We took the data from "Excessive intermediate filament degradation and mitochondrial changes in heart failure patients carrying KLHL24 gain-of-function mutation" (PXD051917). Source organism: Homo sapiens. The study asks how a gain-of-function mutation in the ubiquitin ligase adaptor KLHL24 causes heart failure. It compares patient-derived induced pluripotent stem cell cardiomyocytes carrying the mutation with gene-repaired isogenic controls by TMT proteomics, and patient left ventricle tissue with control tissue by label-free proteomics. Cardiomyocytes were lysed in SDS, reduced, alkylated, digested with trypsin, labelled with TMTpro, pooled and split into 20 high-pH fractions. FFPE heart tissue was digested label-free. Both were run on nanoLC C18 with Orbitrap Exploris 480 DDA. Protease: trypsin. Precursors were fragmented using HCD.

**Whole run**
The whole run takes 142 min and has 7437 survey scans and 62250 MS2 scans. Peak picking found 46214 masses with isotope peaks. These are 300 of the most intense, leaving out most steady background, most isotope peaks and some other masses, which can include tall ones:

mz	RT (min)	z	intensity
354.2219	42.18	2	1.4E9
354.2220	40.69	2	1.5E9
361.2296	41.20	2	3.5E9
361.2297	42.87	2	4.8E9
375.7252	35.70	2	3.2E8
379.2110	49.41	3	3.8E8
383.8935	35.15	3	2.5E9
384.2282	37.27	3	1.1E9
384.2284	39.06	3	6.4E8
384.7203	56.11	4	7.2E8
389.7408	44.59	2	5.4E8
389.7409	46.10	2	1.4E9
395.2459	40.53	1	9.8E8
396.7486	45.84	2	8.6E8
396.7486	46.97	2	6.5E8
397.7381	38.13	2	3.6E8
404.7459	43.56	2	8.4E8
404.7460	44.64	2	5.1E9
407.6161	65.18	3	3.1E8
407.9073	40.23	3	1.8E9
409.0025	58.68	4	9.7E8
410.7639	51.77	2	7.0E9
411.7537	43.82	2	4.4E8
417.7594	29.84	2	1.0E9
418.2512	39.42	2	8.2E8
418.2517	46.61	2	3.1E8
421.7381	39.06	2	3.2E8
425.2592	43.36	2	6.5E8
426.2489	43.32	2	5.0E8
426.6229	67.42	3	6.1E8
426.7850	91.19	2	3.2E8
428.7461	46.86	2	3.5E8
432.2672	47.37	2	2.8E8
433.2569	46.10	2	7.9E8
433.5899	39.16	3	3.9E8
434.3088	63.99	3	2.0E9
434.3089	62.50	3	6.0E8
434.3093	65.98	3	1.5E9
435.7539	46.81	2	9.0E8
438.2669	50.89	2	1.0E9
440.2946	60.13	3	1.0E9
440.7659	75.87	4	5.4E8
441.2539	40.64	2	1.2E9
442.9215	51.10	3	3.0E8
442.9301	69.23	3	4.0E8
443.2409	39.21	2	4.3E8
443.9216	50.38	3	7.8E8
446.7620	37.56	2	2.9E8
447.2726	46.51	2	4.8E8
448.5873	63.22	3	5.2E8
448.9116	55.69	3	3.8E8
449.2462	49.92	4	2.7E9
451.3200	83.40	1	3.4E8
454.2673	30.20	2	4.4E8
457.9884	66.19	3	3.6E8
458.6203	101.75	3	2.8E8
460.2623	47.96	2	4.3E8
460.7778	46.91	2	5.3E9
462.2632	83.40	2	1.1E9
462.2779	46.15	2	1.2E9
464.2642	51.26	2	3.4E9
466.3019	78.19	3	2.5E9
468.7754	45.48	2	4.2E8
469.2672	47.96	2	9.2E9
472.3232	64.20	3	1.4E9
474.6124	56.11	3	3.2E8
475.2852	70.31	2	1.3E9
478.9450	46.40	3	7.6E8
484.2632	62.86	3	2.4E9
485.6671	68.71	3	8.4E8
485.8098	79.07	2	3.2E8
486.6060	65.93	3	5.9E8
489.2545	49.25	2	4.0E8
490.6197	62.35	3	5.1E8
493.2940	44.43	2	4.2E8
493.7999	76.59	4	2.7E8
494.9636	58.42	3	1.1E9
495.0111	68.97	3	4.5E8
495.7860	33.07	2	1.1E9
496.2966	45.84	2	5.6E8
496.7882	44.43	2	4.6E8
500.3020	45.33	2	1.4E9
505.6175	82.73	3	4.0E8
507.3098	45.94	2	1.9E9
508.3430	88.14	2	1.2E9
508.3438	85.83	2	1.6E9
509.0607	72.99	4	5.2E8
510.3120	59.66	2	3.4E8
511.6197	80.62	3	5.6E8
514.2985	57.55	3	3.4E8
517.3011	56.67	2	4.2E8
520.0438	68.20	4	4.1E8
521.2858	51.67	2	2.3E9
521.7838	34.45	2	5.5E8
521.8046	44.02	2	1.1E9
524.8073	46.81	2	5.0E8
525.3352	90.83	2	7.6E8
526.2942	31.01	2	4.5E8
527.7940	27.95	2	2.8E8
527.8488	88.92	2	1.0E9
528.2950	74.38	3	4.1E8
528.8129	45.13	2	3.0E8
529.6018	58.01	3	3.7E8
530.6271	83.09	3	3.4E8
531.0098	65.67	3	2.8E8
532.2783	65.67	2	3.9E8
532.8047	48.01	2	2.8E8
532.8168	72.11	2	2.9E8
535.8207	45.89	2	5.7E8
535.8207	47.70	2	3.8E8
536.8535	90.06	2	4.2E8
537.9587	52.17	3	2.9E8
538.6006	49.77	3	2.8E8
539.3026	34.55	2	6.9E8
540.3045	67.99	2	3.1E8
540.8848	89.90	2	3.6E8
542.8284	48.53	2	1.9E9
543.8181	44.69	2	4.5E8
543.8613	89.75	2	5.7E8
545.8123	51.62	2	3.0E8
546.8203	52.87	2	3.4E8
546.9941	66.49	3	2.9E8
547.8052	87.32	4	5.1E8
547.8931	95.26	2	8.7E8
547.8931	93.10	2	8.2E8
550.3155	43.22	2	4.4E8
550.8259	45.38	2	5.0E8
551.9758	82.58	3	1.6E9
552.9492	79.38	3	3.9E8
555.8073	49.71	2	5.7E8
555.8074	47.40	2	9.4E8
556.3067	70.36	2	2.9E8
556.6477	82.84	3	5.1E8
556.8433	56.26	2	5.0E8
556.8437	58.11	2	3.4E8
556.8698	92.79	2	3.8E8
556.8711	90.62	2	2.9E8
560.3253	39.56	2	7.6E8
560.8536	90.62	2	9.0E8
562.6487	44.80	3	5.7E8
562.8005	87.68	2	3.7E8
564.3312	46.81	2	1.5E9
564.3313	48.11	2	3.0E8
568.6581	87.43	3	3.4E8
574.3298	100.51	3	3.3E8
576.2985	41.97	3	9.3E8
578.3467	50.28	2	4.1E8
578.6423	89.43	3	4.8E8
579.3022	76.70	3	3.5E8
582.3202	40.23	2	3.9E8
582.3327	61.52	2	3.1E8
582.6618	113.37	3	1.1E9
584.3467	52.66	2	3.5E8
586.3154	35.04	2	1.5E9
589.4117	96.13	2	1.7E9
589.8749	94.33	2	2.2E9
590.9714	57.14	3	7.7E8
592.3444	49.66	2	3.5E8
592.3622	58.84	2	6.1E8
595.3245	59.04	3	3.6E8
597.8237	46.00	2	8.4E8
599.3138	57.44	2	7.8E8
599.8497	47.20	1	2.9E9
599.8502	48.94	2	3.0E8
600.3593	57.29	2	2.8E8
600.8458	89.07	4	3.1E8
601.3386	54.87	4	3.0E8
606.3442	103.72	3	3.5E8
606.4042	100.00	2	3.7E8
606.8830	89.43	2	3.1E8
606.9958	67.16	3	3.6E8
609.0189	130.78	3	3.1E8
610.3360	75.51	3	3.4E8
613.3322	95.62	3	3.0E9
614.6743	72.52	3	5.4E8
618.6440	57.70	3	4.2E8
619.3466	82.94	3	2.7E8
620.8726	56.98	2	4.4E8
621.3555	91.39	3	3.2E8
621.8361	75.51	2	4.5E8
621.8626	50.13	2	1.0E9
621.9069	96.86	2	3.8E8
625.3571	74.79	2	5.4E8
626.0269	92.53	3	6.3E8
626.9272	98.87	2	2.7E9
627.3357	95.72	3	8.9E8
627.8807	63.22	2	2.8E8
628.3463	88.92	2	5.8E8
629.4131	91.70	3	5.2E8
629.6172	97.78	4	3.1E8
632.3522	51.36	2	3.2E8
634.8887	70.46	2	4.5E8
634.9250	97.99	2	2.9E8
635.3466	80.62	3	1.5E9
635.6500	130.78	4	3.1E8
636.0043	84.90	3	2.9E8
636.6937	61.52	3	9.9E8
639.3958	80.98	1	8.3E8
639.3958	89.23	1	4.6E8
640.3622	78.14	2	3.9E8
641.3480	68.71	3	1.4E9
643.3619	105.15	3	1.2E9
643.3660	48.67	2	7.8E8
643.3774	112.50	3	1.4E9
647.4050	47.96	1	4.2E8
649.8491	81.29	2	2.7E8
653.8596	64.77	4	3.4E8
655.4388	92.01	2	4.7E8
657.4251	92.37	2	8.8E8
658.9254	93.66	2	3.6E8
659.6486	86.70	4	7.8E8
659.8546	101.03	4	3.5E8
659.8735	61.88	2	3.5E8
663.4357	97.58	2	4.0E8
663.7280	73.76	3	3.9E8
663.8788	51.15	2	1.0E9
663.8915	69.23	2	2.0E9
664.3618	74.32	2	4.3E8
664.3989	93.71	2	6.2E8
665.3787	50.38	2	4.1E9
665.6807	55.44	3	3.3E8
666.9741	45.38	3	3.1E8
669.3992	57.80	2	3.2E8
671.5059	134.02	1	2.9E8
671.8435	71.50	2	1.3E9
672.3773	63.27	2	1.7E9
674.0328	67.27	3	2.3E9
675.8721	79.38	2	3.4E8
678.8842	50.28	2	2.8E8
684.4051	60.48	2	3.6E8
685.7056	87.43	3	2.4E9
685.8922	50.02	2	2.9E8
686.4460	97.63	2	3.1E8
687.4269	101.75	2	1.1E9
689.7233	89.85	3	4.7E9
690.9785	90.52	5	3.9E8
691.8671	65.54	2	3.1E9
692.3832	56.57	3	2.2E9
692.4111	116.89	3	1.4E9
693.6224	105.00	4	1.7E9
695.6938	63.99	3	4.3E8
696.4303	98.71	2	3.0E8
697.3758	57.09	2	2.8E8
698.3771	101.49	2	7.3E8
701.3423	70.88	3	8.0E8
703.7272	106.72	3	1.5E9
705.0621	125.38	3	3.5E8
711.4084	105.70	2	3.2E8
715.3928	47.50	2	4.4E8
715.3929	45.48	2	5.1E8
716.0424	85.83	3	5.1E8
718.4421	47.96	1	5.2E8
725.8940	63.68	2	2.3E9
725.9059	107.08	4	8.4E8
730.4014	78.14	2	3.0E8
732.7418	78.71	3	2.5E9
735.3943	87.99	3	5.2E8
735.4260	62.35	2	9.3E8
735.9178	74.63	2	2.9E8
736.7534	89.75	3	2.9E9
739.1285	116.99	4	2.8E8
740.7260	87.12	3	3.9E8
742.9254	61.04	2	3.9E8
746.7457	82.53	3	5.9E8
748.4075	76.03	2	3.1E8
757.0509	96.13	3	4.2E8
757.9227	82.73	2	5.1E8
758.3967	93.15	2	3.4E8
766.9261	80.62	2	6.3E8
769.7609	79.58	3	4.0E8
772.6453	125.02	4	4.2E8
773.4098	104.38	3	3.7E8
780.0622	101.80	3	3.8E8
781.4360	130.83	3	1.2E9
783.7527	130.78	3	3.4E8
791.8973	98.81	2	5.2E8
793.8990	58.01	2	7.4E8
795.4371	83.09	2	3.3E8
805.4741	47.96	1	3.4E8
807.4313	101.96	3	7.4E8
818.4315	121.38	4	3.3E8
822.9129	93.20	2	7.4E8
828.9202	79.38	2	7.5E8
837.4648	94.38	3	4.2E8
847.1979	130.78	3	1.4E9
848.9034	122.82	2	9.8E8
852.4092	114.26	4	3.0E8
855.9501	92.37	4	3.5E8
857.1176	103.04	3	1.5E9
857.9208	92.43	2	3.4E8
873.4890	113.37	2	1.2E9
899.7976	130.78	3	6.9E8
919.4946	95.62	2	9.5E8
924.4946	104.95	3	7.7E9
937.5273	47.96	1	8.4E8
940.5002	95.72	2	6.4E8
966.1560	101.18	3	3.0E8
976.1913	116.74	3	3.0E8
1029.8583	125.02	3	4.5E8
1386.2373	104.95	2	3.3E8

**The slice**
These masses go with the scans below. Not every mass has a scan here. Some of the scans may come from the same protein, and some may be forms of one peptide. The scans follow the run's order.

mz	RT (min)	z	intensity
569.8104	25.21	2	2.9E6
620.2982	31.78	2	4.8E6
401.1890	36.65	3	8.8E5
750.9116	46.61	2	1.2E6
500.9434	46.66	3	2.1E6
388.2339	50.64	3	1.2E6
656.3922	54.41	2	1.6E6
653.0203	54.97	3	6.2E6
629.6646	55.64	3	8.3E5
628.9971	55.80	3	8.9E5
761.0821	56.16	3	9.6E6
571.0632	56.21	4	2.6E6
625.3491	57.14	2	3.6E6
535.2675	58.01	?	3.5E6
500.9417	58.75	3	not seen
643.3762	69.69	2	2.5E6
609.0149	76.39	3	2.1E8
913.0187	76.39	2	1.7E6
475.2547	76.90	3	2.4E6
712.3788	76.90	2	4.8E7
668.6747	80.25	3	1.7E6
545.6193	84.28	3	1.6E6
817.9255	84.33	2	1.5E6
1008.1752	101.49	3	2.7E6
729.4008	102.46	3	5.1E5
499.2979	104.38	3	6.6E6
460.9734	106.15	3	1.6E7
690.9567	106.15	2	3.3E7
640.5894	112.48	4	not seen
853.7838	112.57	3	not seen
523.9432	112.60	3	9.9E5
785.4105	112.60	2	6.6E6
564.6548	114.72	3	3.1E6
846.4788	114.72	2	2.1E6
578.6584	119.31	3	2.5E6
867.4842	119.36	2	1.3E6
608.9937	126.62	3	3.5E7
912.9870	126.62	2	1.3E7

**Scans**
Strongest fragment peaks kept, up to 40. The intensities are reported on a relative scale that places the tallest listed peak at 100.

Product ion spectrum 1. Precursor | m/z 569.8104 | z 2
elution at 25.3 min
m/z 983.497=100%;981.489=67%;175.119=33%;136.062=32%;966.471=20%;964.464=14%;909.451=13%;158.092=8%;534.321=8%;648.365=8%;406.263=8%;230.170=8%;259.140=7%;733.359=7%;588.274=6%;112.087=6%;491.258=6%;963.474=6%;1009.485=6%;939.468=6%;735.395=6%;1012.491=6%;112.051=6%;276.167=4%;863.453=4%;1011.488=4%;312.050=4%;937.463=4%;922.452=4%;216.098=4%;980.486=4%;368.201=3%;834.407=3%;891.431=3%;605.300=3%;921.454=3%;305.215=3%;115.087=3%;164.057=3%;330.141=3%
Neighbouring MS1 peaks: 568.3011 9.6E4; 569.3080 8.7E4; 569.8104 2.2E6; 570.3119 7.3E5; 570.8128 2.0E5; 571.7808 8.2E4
Potential peptides:
* [+304.2071]-TQNSQTR (99%)
Source protein: G protein-regulated inducer of neurite outgrowth 3 (GPRIN3, Q6ZVF9)
Interpreted peaks: immonium R-NH3 (112.087), y1-NH3 (158.092), y1 (175.119), y2-NH3 (259.140), y2 (276.167), tag ion (305.215), QNS internal (330.141), b1 (406.263), y4 (491.258), b2 (534.321), y5-NH3 (588.274), y5 (605.300), b3 (648.365), y6 (733.359), b4 (735.395), b5 (863.453)

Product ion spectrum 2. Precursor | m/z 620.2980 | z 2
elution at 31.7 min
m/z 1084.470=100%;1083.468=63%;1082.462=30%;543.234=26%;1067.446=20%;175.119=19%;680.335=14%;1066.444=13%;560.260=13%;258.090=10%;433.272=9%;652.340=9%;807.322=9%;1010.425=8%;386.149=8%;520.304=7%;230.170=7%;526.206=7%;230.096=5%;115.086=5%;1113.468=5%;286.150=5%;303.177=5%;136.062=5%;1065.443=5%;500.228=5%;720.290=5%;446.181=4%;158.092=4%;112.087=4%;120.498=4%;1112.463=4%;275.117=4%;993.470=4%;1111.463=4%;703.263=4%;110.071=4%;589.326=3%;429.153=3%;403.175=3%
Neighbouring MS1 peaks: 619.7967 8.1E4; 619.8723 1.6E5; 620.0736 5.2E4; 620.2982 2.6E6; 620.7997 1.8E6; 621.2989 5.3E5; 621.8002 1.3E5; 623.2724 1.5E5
Potential peptides:
* [+304.2071]-QSC[+57.0215]PC[+57.0215]QR (99%)
Source protein: Netrin-4 (NTN4, Q9HB63)
Interpreted peaks: immonium R-NH3 (112.087), y1-NH3 (158.092), y1 (175.119), y2-NH3 (286.150), y2 (303.177), PC[+57.0215]Q internal (386.149), b1 (433.272), y3-NH3 (446.181), b2 (520.304), y4-NH3 (543.234), y4 (560.260), a3 (652.340), b3 (680.335), y5-NH3 (703.263), y5 (720.290), y6 (807.322)

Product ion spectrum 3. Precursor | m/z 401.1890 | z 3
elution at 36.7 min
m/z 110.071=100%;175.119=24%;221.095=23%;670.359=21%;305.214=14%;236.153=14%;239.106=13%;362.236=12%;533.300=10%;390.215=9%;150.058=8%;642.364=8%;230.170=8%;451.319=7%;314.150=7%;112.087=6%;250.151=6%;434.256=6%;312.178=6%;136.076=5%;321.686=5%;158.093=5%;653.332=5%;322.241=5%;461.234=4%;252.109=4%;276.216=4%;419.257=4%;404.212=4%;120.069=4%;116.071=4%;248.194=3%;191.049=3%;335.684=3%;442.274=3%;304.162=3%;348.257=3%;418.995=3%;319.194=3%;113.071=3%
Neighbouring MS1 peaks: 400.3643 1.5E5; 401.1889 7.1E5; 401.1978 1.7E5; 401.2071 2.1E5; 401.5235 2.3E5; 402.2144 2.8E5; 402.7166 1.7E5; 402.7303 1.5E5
Potential peptides:
* [+304.2071]-NNHHNMM (99%)
Source protein: Phospholipid phosphatase 3 (PLPP3, O14495)
Interpreted peaks: immonium H (110.071), y1 (150.058), NH internal (252.109), tag ion (305.214), b3++ (335.684), b4++ (404.212), b1 (419.257), b5++ (461.234), b2 (533.300), a3 (642.364), b3-NH3 (653.332), b3 (670.359)

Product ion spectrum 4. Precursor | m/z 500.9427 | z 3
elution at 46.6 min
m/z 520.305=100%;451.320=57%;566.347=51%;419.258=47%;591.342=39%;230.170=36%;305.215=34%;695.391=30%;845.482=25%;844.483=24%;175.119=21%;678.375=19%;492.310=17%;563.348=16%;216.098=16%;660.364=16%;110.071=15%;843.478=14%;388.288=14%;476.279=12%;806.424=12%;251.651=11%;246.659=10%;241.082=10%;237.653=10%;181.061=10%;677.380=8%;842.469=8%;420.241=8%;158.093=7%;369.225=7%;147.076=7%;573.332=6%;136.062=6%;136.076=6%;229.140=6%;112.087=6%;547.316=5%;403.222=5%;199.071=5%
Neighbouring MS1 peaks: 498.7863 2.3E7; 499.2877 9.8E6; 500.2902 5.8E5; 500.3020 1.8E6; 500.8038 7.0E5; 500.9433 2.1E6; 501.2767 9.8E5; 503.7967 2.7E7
Potential peptides:
* [+304.2071]-NTASQEDK[+304.2071] (99%)
Source protein: Cytoplasmic dynein 1 light intermediate chain 1 (DYNC1LI1, Q9Y6G9)
Interpreted peaks: SQ internal (216.098), tag ion (305.215), y4-H2O++ (403.222), b1 (419.258), y1 (451.320), a2 (492.310), b2 (520.305), a3 (563.348), y2 (566.347), b3-H2O (573.332), b3 (591.342), b4-H2O (660.364), y3-H2O (677.380), b4 (678.375), y3 (695.391)

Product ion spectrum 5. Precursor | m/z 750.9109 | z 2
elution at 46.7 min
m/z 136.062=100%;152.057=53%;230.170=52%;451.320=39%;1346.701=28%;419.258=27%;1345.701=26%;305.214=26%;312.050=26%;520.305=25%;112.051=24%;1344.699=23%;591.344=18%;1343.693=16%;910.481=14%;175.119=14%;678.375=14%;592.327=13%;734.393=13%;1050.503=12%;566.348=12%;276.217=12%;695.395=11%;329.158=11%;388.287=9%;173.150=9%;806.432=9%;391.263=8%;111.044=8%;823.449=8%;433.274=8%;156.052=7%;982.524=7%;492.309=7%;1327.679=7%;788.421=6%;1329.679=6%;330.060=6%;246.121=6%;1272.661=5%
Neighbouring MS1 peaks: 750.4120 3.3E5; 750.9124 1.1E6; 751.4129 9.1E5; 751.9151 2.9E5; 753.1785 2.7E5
The same neutral mass as scan 4, in a different charge state and at about the same time. Recurring here: scan 4's b1, b2, b3, b4, y1, y2 and y3.
Potential peptides:
* [+304.2071]-NTASQEDK[+304.2071] (99%)
Source protein: Cytoplasmic dynein 1 light intermediate chain 1 (DYNC1LI1, Q9Y6G9)
Interpreted peaks: tag ion (305.214), a1 (391.263), b1 (419.258), y1 (451.320), a2 (492.309), b2 (520.305), y2 (566.348), b3 (591.344), b4 (678.375), y3 (695.395), b5-H2O (788.421), b5 (806.432), y4 (823.449), y5 (910.481), b7 (1050.503)

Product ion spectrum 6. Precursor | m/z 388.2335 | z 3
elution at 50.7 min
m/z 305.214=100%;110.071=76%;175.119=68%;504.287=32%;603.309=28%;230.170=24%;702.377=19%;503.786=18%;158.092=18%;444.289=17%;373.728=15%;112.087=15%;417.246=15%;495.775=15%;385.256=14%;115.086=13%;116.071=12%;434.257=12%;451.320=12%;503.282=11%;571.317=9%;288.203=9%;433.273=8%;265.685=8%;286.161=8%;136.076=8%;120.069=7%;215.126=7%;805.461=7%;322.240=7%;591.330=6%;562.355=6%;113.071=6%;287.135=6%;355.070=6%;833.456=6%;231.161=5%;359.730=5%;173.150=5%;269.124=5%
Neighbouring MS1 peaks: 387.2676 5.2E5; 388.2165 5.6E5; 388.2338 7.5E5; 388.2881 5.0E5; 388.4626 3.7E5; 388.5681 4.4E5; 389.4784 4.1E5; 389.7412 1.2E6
Potential peptides:
* [+304.2071]-RVGELER (95%)
Source protein: Golgin subfamily A member 2 (GOLGA2, Q08379)
Interpreted peaks: immonium R-NH3 (112.087), y1-NH3 (158.092), y1 (175.119), b1++ (231.161), y2-NH3 (287.135), tag ion (305.214), b4++ (373.728), y3 (417.246), y5 (603.309), y6 (702.377)

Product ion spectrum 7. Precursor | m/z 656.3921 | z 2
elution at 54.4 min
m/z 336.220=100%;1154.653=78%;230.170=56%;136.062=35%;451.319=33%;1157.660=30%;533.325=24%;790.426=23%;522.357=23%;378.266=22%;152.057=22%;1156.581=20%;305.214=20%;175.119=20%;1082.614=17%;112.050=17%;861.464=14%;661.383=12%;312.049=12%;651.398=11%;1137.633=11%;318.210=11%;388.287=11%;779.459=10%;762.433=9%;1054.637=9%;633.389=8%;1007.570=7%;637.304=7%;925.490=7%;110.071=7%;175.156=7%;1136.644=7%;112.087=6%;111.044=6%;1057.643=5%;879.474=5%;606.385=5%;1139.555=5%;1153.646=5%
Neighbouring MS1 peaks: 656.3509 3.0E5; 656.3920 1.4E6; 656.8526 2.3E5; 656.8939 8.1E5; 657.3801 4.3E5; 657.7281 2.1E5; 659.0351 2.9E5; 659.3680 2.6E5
Potential peptides:
* [+304.2071]-AGLDEAK[+304.2071] (30%)
* something else (70%)
Source protein: Tetratricopeptide repeat protein 39C (TTC39C, Q8N584), if the peptide is right
Interpreted peaks: tag ion (305.214), y1 (451.319), y2 (522.357), y3-H2O (633.389), y3 (651.398), b4 (661.383), a5 (762.433), b5 (790.426), b6 (861.464)

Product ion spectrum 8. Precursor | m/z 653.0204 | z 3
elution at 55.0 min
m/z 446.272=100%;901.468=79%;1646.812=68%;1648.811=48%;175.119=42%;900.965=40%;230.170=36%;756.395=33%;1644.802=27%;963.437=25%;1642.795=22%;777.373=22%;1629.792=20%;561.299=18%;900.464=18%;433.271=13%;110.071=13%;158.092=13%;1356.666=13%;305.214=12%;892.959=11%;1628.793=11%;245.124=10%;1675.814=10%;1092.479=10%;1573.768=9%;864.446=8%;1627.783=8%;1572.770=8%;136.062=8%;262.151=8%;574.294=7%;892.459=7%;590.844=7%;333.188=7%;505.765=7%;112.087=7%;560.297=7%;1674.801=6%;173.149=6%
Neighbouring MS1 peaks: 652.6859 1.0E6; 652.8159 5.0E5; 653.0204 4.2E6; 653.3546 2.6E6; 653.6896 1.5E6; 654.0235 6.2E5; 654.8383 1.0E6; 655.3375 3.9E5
Potential peptides:
* [+304.2071]-QK[+304.2071]EGESEDLASR (99%)
Source protein: Golgin subfamily A member 2 (GOLGA2, Q08379)
Interpreted peaks: immonium R-NH3 (112.087), y1-NH3 (158.092), y1 (175.119), y2-NH3 (245.124), y2 (262.151), tag ion (305.214), y3 (333.188), b1 (433.271), y4 (446.272), y5 (561.299), b5++ (590.844), b8++ (756.395), y7 (777.373), y9 (963.437), y10 (1092.479)

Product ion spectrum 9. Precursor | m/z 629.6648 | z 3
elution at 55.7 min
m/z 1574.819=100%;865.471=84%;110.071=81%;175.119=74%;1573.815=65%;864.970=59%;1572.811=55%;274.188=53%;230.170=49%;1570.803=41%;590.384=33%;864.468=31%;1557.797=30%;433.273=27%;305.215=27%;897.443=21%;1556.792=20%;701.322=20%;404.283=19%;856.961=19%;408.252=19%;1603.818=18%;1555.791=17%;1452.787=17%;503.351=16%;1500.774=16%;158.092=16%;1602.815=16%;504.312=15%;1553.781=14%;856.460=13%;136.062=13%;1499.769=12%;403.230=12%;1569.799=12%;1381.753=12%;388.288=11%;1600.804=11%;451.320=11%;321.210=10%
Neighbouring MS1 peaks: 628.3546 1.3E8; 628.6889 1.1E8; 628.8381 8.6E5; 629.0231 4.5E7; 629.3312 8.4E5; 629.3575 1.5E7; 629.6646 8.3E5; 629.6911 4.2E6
Potential peptides:
* [+304.2071]-VVSHSSSPVGGPEGER at M+2 (90%)
Source protein: G protein-regulated inducer of neurite outgrowth 3 (GPRIN3, Q6ZVF9)
Interpreted peaks: immonium H (110.071), y1-NH3 (158.092), y1 (175.119), tag ion (305.215), b1 (404.283), b2 (503.351), b3 (590.384), y7 (701.322), y9 (897.443)

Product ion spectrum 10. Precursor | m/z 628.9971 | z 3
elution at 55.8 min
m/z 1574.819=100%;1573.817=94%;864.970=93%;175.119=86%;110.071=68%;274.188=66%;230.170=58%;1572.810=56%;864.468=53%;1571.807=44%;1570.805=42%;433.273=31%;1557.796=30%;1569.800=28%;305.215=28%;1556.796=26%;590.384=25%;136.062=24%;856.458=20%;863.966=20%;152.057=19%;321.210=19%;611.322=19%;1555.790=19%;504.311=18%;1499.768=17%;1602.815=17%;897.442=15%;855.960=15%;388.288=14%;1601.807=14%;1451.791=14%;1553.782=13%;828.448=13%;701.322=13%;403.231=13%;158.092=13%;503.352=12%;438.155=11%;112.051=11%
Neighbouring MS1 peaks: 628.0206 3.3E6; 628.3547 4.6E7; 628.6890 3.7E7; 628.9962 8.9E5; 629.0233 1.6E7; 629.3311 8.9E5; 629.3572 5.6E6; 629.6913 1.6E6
Potential peptides:
* [+304.2071]-VVSHSSSPVGGPEGER (90%)
Source protein: G protein-regulated inducer of neurite outgrowth 3 (GPRIN3, Q6ZVF9)
Interpreted peaks: immonium H (110.071), y1-NH3 (158.092), y1 (175.119), tag ion (305.215), b2 (503.352), b3 (590.384), y7 (701.322), y9 (897.442)

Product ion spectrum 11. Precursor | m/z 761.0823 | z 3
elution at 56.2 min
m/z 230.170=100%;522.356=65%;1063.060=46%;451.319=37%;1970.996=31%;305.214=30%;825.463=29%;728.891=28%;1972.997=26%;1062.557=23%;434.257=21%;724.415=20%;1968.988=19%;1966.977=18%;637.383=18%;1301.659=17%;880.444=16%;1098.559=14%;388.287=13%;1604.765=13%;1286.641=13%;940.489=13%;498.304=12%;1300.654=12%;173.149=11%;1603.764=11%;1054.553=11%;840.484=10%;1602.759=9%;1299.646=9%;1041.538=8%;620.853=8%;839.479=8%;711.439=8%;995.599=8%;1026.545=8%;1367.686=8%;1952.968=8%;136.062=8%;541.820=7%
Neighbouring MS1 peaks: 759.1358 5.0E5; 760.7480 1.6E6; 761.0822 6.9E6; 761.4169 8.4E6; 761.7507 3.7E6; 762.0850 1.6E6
Potential peptides:
* [+304.2071]-EK[+304.2071]ESTGTDTSDAK[+304.2071] (99%)
Source protein: G protein-regulated inducer of neurite outgrowth 3 (GPRIN3, Q6ZVF9)
Interpreted peaks: tag ion (305.214), b1 (434.257), y1 (451.319), b3++ (498.304), y2 (522.356), b4++ (541.820), b6++ (620.853), y3 (637.383), y4 (724.415), b8++ (728.891), y5 (825.463), b11++ (880.444), y6 (940.489), b3 (995.599), y7 (1041.538), y8 (1098.559), y10 (1286.641)

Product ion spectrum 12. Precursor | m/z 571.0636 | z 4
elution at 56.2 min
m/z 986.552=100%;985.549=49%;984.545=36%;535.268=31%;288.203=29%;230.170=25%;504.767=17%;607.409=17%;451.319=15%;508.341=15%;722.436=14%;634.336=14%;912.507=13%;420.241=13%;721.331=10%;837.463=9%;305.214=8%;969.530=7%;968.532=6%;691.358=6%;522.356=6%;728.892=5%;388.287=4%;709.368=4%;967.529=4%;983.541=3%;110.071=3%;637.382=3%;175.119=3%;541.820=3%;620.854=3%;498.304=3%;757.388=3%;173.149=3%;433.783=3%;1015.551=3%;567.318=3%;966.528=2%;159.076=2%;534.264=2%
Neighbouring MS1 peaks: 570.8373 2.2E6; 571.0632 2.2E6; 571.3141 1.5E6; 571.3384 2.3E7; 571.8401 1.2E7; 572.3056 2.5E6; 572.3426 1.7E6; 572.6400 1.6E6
The same neutral mass as scan 11, at another charge and at about the same time. Recurring here: scan 11's b3++, b4++, b6++, b8++, y1, y2 and y3.
Potential peptides:
* [+304.2071]-EK[+304.2071]ESTGTDTSDAK[+304.2071] (90%)
Source protein: G protein-regulated inducer of neurite outgrowth 3 (GPRIN3, Q6ZVF9)
Interpreted peaks: tag ion (305.214), b2++ (433.783), y1 (451.319), b3++ (498.304), y2 (522.356), b4++ (541.820), b6++ (620.854), y3 (637.382), b8++ (728.892)

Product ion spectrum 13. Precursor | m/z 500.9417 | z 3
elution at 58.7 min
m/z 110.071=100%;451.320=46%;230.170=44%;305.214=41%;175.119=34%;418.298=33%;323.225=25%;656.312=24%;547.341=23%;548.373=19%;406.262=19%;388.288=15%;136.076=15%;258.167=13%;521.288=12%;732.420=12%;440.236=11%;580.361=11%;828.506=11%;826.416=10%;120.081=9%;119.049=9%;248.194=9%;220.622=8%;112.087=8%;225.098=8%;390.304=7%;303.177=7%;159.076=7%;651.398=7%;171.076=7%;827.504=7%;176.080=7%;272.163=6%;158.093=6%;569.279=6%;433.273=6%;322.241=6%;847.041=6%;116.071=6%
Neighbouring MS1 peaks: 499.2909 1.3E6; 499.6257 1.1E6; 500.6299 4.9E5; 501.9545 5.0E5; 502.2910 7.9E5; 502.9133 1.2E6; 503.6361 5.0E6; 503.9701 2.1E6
Potential peptides:
* [+304.2071]-LEQGLSEHQR (99%)
Source protein: E3 ubiquitin-protein ligase LRSAM1 (LRSAM1, Q6UWE0)
Interpreted peaks: immonium H (110.071), immonium R-NH3 (112.087), y1-NH3 (158.093), y1 (175.119), y3++ (220.622), y2 (303.177), tag ion (305.214), a1 (390.304), b1 (418.298), y3 (440.236), b2 (547.341), y4 (569.279), y5 (656.312), b4 (732.420), y7 (826.416)

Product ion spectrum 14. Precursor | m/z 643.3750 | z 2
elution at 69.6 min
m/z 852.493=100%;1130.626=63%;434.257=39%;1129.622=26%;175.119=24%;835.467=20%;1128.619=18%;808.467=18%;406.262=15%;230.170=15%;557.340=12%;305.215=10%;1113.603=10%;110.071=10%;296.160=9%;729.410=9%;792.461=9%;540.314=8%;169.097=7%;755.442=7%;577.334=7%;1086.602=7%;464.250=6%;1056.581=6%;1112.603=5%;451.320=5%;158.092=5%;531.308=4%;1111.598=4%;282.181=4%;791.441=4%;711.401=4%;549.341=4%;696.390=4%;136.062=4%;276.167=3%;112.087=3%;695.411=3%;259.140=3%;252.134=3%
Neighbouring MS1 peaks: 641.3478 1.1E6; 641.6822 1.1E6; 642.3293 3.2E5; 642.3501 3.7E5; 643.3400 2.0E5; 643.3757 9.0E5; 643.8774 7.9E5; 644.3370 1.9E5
Potential peptides:
* [+304.2071]-EPPTPALTR (99%)
Source protein: mRNA (2'-O-methyladenosine-N(6)-)-methyltransferase (PCIF1, Q9H4Z3)
Interpreted peaks: immonium R-NH3 (112.087), y1-NH3 (158.092), PA internal (169.097), y1 (175.119), y2-NH3 (259.140), y2 (276.167), PAL internal (282.181), PPT internal (296.160), tag ion (305.215), a1 (406.262), b1 (434.257), PPTPA internal (464.250), b2 (531.308), y5-NH3 (540.314), y5 (557.340), PPTPAL internal (577.334), b4-H2O (711.401), b4 (729.410), y7 (755.442), y8-NH3 (835.467), y8 (852.493)

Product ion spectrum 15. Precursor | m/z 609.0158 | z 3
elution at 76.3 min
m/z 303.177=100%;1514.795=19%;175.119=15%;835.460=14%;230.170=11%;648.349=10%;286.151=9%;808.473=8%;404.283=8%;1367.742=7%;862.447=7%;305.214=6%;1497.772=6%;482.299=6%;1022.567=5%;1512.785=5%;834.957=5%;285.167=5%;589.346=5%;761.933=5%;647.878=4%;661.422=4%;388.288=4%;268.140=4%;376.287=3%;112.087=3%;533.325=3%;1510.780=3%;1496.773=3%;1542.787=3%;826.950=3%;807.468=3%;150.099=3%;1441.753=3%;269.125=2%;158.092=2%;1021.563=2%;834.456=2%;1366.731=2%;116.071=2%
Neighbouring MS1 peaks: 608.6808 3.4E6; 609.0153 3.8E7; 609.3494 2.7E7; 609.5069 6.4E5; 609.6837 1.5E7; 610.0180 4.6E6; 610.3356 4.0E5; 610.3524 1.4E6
Potential peptides:
* [+304.2071]-VEDVDK[+304.2071]LDQR (99%)
Source protein: Glycogen phosphorylase, muscle form (PYGM, P11217)
Interpreted peaks: immonium R-NH3 (112.087), y1-NH3 (158.092), y1 (175.119), y2-H2O (285.167), y2-NH3 (286.151), y2 (303.177), tag ion (305.214), a1 (376.287), b1 (404.283), y5++ (482.299), b2 (533.325), y7++ (589.346), b6++ (647.878), b3 (648.349), DK[+304.2071]L internal (661.422), b8++ (761.933), a5 (834.456), b5 (862.447)

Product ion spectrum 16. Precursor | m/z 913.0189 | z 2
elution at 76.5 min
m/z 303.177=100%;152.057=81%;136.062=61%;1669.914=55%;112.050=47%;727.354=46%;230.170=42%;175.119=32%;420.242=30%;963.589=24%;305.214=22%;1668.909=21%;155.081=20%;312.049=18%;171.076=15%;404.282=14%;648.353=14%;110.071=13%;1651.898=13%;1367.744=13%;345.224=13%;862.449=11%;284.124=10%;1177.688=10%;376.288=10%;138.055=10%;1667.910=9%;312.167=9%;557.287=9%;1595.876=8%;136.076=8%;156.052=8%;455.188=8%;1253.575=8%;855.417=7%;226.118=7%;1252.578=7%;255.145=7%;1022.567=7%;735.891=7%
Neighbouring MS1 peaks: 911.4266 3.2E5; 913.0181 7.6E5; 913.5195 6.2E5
The same neutral mass as scan 15, in a different charge state and at about the same time. Recurring here: scan 15's b1, b3, b5, y1 and y2.
Potential peptides:
* [+304.2071]-VEDVDK[+304.2071]LDQR (99%)
Source protein: Glycogen phosphorylase, muscle form (PYGM, P11217)
Interpreted peaks: y1 (175.119), y2 (303.177), tag ion (305.214), a1 (376.288), b1 (404.282), b3 (648.353), b5 (862.449), y5 (963.589), y7 (1177.688)

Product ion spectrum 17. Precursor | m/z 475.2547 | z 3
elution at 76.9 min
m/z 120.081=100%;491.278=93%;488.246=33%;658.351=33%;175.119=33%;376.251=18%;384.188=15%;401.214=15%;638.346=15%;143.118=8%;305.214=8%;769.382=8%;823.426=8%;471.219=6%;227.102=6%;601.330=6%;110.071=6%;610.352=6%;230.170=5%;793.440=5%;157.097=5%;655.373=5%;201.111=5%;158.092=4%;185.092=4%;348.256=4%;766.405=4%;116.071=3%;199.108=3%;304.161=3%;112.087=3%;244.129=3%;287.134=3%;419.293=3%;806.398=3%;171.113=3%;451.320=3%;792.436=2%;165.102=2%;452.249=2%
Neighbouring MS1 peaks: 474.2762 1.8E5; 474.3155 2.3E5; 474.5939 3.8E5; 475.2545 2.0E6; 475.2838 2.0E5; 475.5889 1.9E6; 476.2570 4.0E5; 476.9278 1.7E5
Potential peptides:
* [+304.2071]-ADFQGISPER (99%)
Source protein: Dolichyl-diphosphooligosaccharide--protein glycosyltransferase subunit DAD1 (DAD1, P61803)
Interpreted peaks: immonium R-NH3 (112.087), immonium F (120.081), GI-CO internal (143.118), SP-CO internal (157.097), y1-NH3 (158.092), GI internal (171.113), y1 (175.119), SP internal (185.092), PE-CO internal (199.108), y3++ (201.111), PE internal (227.102), y2-NH3 (287.134), y2 (304.161), tag ion (305.214), a1 (348.256), b1 (376.251), y3-NH3 (384.188), y3 (401.214), y4-NH3 (471.219), y4 (488.246), b2 (491.278), y5 (601.330), a3 (610.352), b3 (638.346), y6 (658.351), b4 (766.405), y7-NH3 (769.382), b5-NH3 (806.398), b5 (823.426)

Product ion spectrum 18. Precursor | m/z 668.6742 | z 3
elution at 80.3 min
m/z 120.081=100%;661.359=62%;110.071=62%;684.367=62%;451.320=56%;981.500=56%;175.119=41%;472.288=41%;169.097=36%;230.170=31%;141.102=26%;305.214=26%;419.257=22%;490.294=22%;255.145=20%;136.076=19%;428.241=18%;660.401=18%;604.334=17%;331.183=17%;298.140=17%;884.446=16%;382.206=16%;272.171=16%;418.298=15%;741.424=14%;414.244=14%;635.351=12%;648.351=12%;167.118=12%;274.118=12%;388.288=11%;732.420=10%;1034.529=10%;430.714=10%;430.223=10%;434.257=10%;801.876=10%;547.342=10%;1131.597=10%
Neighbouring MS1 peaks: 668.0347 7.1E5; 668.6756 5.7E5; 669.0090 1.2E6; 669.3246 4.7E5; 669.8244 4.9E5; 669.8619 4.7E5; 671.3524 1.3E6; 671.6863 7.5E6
Potential peptides:
* [+304.2071]-NANGFSGAPAEPDLSPR (99%)
Source protein: G protein-regulated inducer of neurite outgrowth 3 (GPRIN3, Q6ZVF9)
Interpreted peaks: immonium F (120.081), AP-CO internal (141.102), AP internal (169.097), y1 (175.119), y2-NH3 (255.145), y2 (272.171), PAE internal (298.140), tag ion (305.214), b1 (419.257), y4 (472.288), b2 (490.294), b3 (604.334), b4 (661.359), y6 (684.367), y8 (884.446), y9 (981.500), y10-H2O (1034.529)

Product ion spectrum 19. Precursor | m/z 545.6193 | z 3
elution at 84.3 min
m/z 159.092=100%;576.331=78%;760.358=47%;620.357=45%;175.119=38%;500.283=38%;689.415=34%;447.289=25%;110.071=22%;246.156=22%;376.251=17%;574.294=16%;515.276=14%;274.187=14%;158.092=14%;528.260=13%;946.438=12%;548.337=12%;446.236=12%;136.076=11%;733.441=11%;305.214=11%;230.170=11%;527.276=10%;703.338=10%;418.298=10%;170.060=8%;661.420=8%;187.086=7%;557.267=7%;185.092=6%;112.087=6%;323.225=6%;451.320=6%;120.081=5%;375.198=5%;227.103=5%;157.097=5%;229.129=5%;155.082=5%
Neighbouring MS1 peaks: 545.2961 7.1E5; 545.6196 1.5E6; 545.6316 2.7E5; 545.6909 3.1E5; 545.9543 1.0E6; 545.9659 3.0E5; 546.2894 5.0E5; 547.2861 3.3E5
Potential peptides:
* [+304.2071]-AAELWGEQAEAR (99%)
Source protein: Golgin subfamily A member 2 (GOLGA2, Q08379)
Interpreted peaks: immonium R-NH3 (112.087), y1-NH3 (158.092), immonium W (159.092), y1 (175.119), y2-NH3 (229.129), y2 (246.156), tag ion (305.214), y3 (375.198), b1 (376.251), y4 (446.236), b2 (447.289), a3 (548.337), y5-NH3 (557.267), y5 (574.294), b3 (576.331), a4 (661.420), b4 (689.415), y6 (703.338), y7 (760.358), y8 (946.438)

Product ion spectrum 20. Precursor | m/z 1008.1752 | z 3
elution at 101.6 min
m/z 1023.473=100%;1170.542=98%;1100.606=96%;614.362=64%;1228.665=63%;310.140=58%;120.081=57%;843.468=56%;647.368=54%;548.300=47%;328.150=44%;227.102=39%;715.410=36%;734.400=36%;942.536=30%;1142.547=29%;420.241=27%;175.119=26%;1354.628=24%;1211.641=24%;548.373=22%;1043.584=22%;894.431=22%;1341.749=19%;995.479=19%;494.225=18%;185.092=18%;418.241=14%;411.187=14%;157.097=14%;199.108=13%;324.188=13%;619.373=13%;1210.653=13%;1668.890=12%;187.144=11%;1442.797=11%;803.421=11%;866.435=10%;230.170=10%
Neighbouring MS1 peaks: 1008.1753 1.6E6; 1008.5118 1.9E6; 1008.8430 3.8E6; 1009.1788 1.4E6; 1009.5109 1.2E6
Potential peptides:
* [+304.2071]-DQVSC[+57.0215]EFPSPETIQGTVQTPVTAAR (99%)
Source protein: G protein-regulated inducer of neurite outgrowth 3 (GPRIN3, Q6ZVF9)
Interpreted peaks: immonium F (120.081), PS-CO internal (157.097), y1 (175.119), PS internal (185.092), TP internal (199.108), PE internal (227.102), PET-H2O internal (310.140), PET internal (328.150), PSPE internal (411.187), y4 (418.241), b1 (420.241), b2 (548.300), y6 (614.362), a3 (619.373), b3 (647.368), y7 (715.410), b4 (734.400), y8 (843.468), a5 (866.435), b5 (894.431), y9 (942.536), a6 (995.479), b6 (1023.473), y10 (1043.584), y11 (1100.606), a7 (1142.547), b7 (1170.542), y12-H2O (1210.653), y12-NH3 (1211.641), y12 (1228.665), y13 (1341.749), b9 (1354.628), y14 (1442.797), y16 (1668.890)

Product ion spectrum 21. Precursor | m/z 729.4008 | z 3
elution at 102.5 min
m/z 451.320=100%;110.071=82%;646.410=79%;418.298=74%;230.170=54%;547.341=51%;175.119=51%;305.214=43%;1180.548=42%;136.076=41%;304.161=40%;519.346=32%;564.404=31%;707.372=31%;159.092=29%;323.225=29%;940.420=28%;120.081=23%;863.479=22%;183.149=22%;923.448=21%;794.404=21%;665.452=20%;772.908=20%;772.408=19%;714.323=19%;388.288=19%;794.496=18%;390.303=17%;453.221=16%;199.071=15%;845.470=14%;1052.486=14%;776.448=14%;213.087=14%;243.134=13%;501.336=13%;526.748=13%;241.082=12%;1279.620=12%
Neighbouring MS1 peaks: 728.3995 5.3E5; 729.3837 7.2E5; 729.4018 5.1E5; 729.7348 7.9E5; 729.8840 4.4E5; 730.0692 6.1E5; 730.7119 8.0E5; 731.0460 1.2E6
Potential peptides:
* [+304.2071]-LC[+57.0215]ESEEAGVIETIK[+304.2071] (98%)
Source protein: Tetratricopeptide repeat protein 39C (TTC39C, Q8N584)
Interpreted peaks: tag ion (305.214), a1 (390.303), b1 (418.298), y1 (451.320), y2 (564.404), y3 (665.452), b3 (707.372), b4 (794.404), y4 (794.496), b5 (923.448), b6 (1052.486), b8 (1180.548), b9 (1279.620)

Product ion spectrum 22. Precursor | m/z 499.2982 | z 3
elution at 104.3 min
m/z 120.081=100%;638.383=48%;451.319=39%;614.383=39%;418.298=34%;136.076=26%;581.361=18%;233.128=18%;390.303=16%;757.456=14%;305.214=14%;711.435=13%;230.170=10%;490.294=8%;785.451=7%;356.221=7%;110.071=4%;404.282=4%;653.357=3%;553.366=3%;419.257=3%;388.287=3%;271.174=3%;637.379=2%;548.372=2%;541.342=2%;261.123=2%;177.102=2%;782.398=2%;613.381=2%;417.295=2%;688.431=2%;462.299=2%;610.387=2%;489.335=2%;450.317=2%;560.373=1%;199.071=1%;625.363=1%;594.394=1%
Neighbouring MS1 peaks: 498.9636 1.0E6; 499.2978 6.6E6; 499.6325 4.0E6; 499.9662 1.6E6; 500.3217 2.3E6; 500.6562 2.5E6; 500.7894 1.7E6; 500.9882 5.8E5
Potential peptides:
* [+304.2071]-LYGFPYK[+304.2071] (99%)
Source protein: Cytoplasmic dynein 1 light intermediate chain 1 (DYNC1LI1, Q9Y6G9)
Interpreted peaks: immonium F (120.081), immonium Y (136.076), PY-CO internal (233.128), PY internal (261.123), tag ion (305.214), y3++ (356.221), a1 (390.303), b1 (418.298), y1 (451.319), a2 (553.366), b2 (581.361), a3 (610.387), y2 (614.383), b3 (638.383), y3 (711.435), a4 (757.456), b4 (785.451)

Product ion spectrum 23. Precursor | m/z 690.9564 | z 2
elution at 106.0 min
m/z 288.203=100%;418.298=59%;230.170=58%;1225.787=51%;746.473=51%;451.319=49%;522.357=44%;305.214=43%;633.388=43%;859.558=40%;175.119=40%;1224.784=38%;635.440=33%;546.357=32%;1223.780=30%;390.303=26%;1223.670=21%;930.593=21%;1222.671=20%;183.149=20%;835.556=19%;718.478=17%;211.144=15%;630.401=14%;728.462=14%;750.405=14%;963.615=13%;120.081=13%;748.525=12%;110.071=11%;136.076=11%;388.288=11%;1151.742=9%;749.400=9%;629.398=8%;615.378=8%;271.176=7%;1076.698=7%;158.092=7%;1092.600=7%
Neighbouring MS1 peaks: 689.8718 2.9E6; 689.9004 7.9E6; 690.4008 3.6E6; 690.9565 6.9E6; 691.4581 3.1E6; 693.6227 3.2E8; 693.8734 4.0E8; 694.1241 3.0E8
Potential peptides:
* [+304.2071]-LQSLLAK[+304.2071] (99%)
Source protein: Cytoplasmic dynein 1 light intermediate chain 1 (DYNC1LI1, Q9Y6G9)
Interpreted peaks: tag ion (305.214), a1 (390.303), b1 (418.298), y1 (451.319), y2 (522.357), b2 (546.357), b3-H2O (615.378), b3 (633.388), y3 (635.440), a4 (718.478), b4-H2O (728.462), b4 (746.473), y4 (748.525), y5 (835.556), b5 (859.558), b6 (930.593), y6 (963.615)

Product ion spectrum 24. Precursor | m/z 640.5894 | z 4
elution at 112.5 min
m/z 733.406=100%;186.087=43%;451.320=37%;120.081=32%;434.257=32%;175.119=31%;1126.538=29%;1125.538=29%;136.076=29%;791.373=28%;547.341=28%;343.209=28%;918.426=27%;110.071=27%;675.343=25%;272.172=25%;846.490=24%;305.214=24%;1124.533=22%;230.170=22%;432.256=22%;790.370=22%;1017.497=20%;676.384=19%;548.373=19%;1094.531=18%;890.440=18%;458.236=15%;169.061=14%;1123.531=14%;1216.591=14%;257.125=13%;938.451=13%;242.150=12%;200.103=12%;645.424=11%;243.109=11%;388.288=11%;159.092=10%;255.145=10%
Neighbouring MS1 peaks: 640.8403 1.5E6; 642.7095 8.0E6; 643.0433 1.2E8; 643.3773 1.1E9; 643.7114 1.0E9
Potential peptides:
* [+304.2071]-ELEGLAGQLQAQVQDNEGLSR (99%)
Source protein: Golgin subfamily A member 2 (GOLGA2, Q08379)
Interpreted peaks: y1 (175.119), GLA internal (242.150), AGQ internal (257.125), tag ion (305.214), y4 (432.256), b1 (434.257), b2 (547.341), y6 (675.343), b3 (676.384), b4 (733.406), y7 (790.370), b5 (846.490), y8 (918.426), y9 (1017.497), y11 (1216.591)

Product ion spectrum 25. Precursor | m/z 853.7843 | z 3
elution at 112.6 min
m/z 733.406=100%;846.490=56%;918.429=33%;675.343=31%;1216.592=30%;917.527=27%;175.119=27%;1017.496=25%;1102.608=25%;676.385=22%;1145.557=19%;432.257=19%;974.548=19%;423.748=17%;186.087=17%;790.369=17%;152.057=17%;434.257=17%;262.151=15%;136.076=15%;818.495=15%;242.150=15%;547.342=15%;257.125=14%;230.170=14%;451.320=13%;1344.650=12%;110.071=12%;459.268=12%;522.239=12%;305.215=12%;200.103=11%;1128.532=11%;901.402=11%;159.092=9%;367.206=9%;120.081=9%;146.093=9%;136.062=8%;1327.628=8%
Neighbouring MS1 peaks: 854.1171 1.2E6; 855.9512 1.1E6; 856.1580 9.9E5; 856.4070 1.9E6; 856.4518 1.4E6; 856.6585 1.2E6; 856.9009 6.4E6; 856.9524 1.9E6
The same neutral mass as scan 24, in a different charge state and at about the same time. Shared peaks include scan 24's b5, y1, y4, y6, y7, y8, y9 and y11.
Potential peptides:
* [+304.2071]-ELEGLAGQLQAQVQDNEGLSR (99%)
Source protein: Golgin subfamily A member 2 (GOLGA2, Q08379)
Interpreted peaks: y1 (175.119), GQ internal (186.087), QA internal (200.103), QL internal (242.150), AGQ internal (257.125), y2 (262.151), tag ion (305.215), y4 (432.257), b1 (434.257), b2 (547.342), y6 (675.343), b3 (676.385), b4 (733.406), y7 (790.369), a5 (818.495), b5 (846.490), y8-NH3 (901.402), b6 (917.527), y8 (918.429), b7 (974.548), y9 (1017.496), b8 (1102.608), y10-NH3 (1128.532), y10 (1145.557), y11 (1216.592), y12-NH3 (1327.628), y12 (1344.650)

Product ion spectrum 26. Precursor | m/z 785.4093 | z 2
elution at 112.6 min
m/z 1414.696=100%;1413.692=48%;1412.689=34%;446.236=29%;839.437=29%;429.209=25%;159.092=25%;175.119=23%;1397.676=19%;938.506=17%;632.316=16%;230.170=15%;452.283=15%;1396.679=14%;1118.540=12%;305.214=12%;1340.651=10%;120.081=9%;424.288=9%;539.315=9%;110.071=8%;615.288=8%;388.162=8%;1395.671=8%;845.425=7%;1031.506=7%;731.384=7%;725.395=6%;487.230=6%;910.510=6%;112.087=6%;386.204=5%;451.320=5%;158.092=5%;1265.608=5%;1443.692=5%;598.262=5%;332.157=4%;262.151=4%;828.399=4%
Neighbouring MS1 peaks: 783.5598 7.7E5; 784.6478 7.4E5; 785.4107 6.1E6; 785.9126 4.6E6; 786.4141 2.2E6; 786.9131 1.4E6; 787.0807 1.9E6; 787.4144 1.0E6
Potential peptides:
* [+304.2071]-FSWNVWPSSR (99%)
Source protein: Protein transport protein Sec23A (SEC23A, Q15436) (or a close relative)
Interpreted peaks: immonium R-NH3 (112.087), immonium F (120.081), y1-NH3 (158.092), immonium W (159.092), y1 (175.119), y2 (262.151), tag ion (305.214), y3-NH3 (332.157), SWN internal (388.162), a1 (424.288), y4-NH3 (429.209), y4 (446.236), b1 (452.283), SWNV internal (487.230), b2 (539.315), y5-NH3 (615.288), y5 (632.316), b3 (725.395), y6 (731.384), y7-NH3 (828.399), b4 (839.437), y7 (845.425), a5 (910.510), b5 (938.506), y8 (1031.506), y9 (1118.540)

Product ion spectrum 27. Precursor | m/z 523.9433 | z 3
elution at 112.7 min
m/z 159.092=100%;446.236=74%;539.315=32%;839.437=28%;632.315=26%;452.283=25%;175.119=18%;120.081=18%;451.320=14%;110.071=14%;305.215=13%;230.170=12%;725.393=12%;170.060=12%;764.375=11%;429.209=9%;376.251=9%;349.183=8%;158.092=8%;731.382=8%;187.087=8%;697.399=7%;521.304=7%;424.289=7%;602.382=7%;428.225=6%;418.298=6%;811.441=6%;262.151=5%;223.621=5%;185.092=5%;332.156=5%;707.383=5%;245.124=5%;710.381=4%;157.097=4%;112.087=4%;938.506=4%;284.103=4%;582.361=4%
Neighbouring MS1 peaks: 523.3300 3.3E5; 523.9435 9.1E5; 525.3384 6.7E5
The same neutral mass as scan 26, at another charge and at about the same time. Recurring here: that scan's b3, b4, b5, y1, y2, y4, y5 and y6.
Potential peptides:
* [+304.2071]-FSWNVWPSSR (99%)
Source protein: Protein transport protein Sec23A (SEC23A, Q15436) (or a close relative)
Interpreted peaks: immonium R-NH3 (112.087), immonium F (120.081), PS-CO internal (157.097), y1-NH3 (158.092), immonium W (159.092), y1 (175.119), PS internal (185.092), y4++ (223.621), y2-NH3 (245.124), y2 (262.151), tag ion (305.215), y3-NH3 (332.156), y3 (349.183), a1 (424.289), y4-H2O (428.225), y4-NH3 (429.209), y4 (446.236), b1 (452.283), b2-H2O (521.304), b2 (539.315), y5 (632.315), a3 (697.399), b3-H2O (707.383), b3 (725.393), y6 (731.382), a4 (811.441), b4 (839.437), b5 (938.506)

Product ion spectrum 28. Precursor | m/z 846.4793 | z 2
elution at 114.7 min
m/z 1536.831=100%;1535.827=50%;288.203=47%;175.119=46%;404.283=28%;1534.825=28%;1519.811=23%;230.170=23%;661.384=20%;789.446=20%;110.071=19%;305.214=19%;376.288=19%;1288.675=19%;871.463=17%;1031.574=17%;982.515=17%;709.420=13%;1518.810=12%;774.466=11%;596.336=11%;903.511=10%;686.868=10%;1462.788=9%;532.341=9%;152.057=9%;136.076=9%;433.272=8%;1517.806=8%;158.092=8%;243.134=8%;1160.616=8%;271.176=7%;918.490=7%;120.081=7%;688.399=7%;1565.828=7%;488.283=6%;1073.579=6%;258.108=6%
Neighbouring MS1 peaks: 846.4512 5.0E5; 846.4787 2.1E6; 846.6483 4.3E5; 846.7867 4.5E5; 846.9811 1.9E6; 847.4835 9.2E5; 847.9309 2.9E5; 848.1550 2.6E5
Potential peptides:
* [+304.2071]-VQELETSLAELR (99%)
Source protein: Golgin subfamily A member 2 (GOLGA2, Q08379)
Interpreted peaks: y1-NH3 (158.092), y1 (175.119), EL internal (243.134), QE internal (258.108), y2-NH3 (271.176), y2 (288.203), tag ion (305.214), a1 (376.288), b1 (404.283), y4 (488.283), b2 (532.341), b3 (661.384), y6 (688.399), b4 (774.466), y7 (789.446), b5 (903.511), y8 (918.490), y9 (1031.574), b7-H2O (1073.579), y10 (1160.616), y11 (1288.675)
Another precursor seems to contribute: [+304.2071]-QYLSGELEVELTPQGTLAER (3+, m/z 846.45): b2 (596.336), b3 (709.420), y8 (871.463), b6 (982.515), b11 (1565.828)

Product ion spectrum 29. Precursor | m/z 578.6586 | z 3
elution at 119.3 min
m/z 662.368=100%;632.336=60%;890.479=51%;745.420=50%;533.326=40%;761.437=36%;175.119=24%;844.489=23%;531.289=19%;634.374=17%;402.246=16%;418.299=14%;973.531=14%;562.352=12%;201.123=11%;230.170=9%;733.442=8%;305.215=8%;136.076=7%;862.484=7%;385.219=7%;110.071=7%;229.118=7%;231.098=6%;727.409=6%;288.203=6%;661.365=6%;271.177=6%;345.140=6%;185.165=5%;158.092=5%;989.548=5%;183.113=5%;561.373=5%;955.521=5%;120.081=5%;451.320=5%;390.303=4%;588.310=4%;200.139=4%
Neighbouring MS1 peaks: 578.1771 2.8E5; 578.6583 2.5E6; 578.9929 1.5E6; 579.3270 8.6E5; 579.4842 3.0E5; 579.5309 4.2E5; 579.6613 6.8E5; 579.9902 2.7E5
Potential peptides:
* [+304.2071]-LDEVEVLTENLR (99%)
Source protein: Rabenosyn-5 (RBSN, Q9H1K0)
Interpreted peaks: y1-NH3 (158.092), y1 (175.119), EV-CO internal (201.123), EV internal (229.118), TE internal (231.098), y2-NH3 (271.177), y2 (288.203), tag ion (305.215), TEN internal (345.140), y3-NH3 (385.219), a1 (390.303), y3 (402.246), b1 (418.299), y4 (531.289), b2 (533.326), y5 (632.336), a3 (634.374), b3 (662.368), y6-H2O (727.409), a4 (733.442), y6 (745.420), b4 (761.437), y7 (844.489), a5 (862.484), b5 (890.479), y8-H2O (955.521), y8 (973.531), b6 (989.548)

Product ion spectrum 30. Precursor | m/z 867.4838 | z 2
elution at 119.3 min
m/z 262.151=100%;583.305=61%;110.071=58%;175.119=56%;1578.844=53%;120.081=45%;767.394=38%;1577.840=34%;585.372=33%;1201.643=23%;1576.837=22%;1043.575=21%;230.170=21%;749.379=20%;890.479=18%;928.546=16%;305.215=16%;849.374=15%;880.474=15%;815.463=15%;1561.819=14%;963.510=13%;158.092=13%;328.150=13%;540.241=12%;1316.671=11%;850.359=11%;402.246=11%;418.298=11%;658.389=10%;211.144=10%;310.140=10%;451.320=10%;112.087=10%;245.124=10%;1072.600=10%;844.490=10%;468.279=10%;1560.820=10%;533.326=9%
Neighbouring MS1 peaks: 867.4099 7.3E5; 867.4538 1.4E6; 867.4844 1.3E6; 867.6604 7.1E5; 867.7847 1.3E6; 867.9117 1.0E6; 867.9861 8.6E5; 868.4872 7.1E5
The same neutral mass as scan 29, at another charge and at about the same time. Shared peaks include that scan's b1, b2, b5, y1, y3 and y7.
Potential peptides:
* [+304.2071]-LDEVEVLTENLR (99%)
Source protein: Rabenosyn-5 (RBSN, Q9H1K0)
Interpreted peaks: immonium R-NH3 (112.087), y1-NH3 (158.092), y1 (175.119), tag ion (305.215), y3 (402.246), b1 (418.298), b2 (533.326), y7 (844.490), b5 (890.479), y9 (1072.600), y10 (1201.643), y11 (1316.671)
Another precursor seems to contribute: [+304.2071]-YDPSLTFSENVDLTEPIISR (3+, m/z 867.45): y2 (262.151), b2 (583.305), y5 (585.372), b4 (767.394), y7 (815.463), b5 (880.474), y8 (928.546), y9 (1043.575)

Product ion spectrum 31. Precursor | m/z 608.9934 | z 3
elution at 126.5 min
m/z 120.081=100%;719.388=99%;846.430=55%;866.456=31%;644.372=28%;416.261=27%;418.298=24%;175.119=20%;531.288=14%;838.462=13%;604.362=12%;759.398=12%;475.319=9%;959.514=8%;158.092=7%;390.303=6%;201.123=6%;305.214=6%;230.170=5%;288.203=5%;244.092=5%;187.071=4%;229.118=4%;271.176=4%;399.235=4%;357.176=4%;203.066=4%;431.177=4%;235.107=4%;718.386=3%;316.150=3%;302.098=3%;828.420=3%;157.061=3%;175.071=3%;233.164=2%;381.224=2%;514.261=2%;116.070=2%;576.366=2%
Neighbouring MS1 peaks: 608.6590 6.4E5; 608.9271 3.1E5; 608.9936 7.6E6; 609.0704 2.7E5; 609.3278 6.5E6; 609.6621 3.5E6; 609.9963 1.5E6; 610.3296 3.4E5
Potential peptides:
* [+304.2071]-IGEDFISDLDQLR (99%)
Source protein: Glycogen phosphorylase, muscle form (PYGM, P11217)
Interpreted peaks: immonium F (120.081), y1-NH3 (158.092), SD-CO internal (175.071), y1 (175.119), GE internal (187.071), IS internal (201.123), SD internal (203.066), DL internal (229.118), DQ internal (244.092), y2-NH3 (271.176), y2 (288.203), GED internal (302.098), tag ion (305.214), ISD internal (316.150), LDQ internal (357.176), a1 (390.303), y3-NH3 (399.235), y3 (416.261), b1 (418.298), SDLD internal (431.177), b2 (475.319), y4-NH3 (514.261), y4 (531.288), a3 (576.366), b3 (604.362), y5 (644.372), b4 (719.388), y6 (759.398), y7-H2O (828.420), a5 (838.462), y7 (846.430), b5 (866.456), y8 (959.514)

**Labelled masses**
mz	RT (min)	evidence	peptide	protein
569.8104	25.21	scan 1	[+304.2071]-TQNSQTR	GPRIN3
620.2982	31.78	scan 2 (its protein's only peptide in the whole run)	[+304.2071]-QSC[+57.0215]PC[+57.0215]QR	NTN4 (rests on one peptide)
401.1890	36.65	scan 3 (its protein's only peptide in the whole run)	[+304.2071]-NNHHNMM	PLPP3 (rests on one peptide)
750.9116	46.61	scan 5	[+304.2071]-NTASQEDK[+304.2071]	DYNC1LI1
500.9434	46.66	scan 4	[+304.2071]-NTASQEDK[+304.2071]	DYNC1LI1
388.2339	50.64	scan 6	[+304.2071]-RVGELER	GOLGA2
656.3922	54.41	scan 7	[+304.2071]-AGLDEAK[+304.2071] (only a guess)	TTC39C, if the peptide is right
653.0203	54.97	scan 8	[+304.2071]-QK[+304.2071]EGESEDLASR	GOLGA2
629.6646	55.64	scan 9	[+304.2071]-VVSHSSSPVGGPEGER at M+2	GPRIN3
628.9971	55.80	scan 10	[+304.2071]-VVSHSSSPVGGPEGER	GPRIN3
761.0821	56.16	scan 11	[+304.2071]-EK[+304.2071]ESTGTDTSDAK[+304.2071]	GPRIN3
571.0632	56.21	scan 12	[+304.2071]-EK[+304.2071]ESTGTDTSDAK[+304.2071]	GPRIN3
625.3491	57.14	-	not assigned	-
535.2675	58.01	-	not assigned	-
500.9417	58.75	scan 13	[+304.2071]-LEQGLSEHQR	LRSAM1
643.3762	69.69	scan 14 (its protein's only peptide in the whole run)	[+304.2071]-EPPTPALTR	PCIF1 (rests on one peptide)
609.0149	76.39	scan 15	[+304.2071]-VEDVDK[+304.2071]LDQR	PYGM
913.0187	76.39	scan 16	[+304.2071]-VEDVDK[+304.2071]LDQR	PYGM
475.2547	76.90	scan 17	[+304.2071]-ADFQGISPER	DAD1
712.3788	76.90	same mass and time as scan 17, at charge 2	[+304.2071]-ADFQGISPER	DAD1
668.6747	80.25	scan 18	[+304.2071]-NANGFSGAPAEPDLSPR	GPRIN3
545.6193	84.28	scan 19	[+304.2071]-AAELWGEQAEAR	GOLGA2
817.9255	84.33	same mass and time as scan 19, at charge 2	[+304.2071]-AAELWGEQAEAR	GOLGA2
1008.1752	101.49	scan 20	[+304.2071]-DQVSC[+57.0215]EFPSPETIQGTVQTPVTAAR	GPRIN3
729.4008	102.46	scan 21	[+304.2071]-LC[+57.0215]ESEEAGVIETIK[+304.2071]	TTC39C
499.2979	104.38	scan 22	[+304.2071]-LYGFPYK[+304.2071]	DYNC1LI1
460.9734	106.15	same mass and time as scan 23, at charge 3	[+304.2071]-LQSLLAK[+304.2071]	DYNC1LI1
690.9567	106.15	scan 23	[+304.2071]-LQSLLAK[+304.2071]	DYNC1LI1
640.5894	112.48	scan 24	[+304.2071]-ELEGLAGQLQAQVQDNEGLSR	GOLGA2
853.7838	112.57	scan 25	[+304.2071]-ELEGLAGQLQAQVQDNEGLSR	GOLGA2
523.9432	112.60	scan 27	[+304.2071]-FSWNVWPSSR	SEC23A (or a close relative)
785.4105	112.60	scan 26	[+304.2071]-FSWNVWPSSR	SEC23A (or a close relative)
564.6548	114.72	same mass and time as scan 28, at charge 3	[+304.2071]-VQELETSLAELR	GOLGA2
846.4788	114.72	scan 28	[+304.2071]-VQELETSLAELR	GOLGA2
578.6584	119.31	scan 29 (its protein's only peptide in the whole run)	[+304.2071]-LDEVEVLTENLR	RBSN (rests on one peptide)
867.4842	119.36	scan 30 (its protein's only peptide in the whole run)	[+304.2071]-LDEVEVLTENLR	RBSN (rests on one peptide)
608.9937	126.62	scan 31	[+304.2071]-IGEDFISDLDQLR	PYGM
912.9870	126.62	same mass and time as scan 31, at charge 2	[+304.2071]-IGEDFISDLDQLR	PYGM

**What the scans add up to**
- Scans 1, 9, 10, 11, 12, 18 and 20: 5 peptides of G protein-regulated inducer of neurite outgrowth 3 (GPRIN3, Q6ZVF9). These scans cover residues 43-59, 183-223, 548-560 and 726-732 of its 776 residues.
- Scans 4, 5, 22 and 23: 3 peptides of Cytoplasmic dynein 1 light intermediate chain 1 (DYNC1LI1, Q9Y6G9). These scans cover residues 212-219, 304-310 and 379-385 of its 523 residues.
- Scans 6, 8, 19, 24, 25 and 28: 5 peptides of Golgin subfamily A member 2 (GOLGA2, Q08379). These scans cover residues 246-257, 264-270, 432-443, 475-495 and 510-521 of its 1002 residues.
- Scans 15, 16 and 31: 2 peptides of Glycogen phosphorylase, muscle form (PYGM, P11217). These scans cover residues 508-520 and 716-725 of its 842 residues.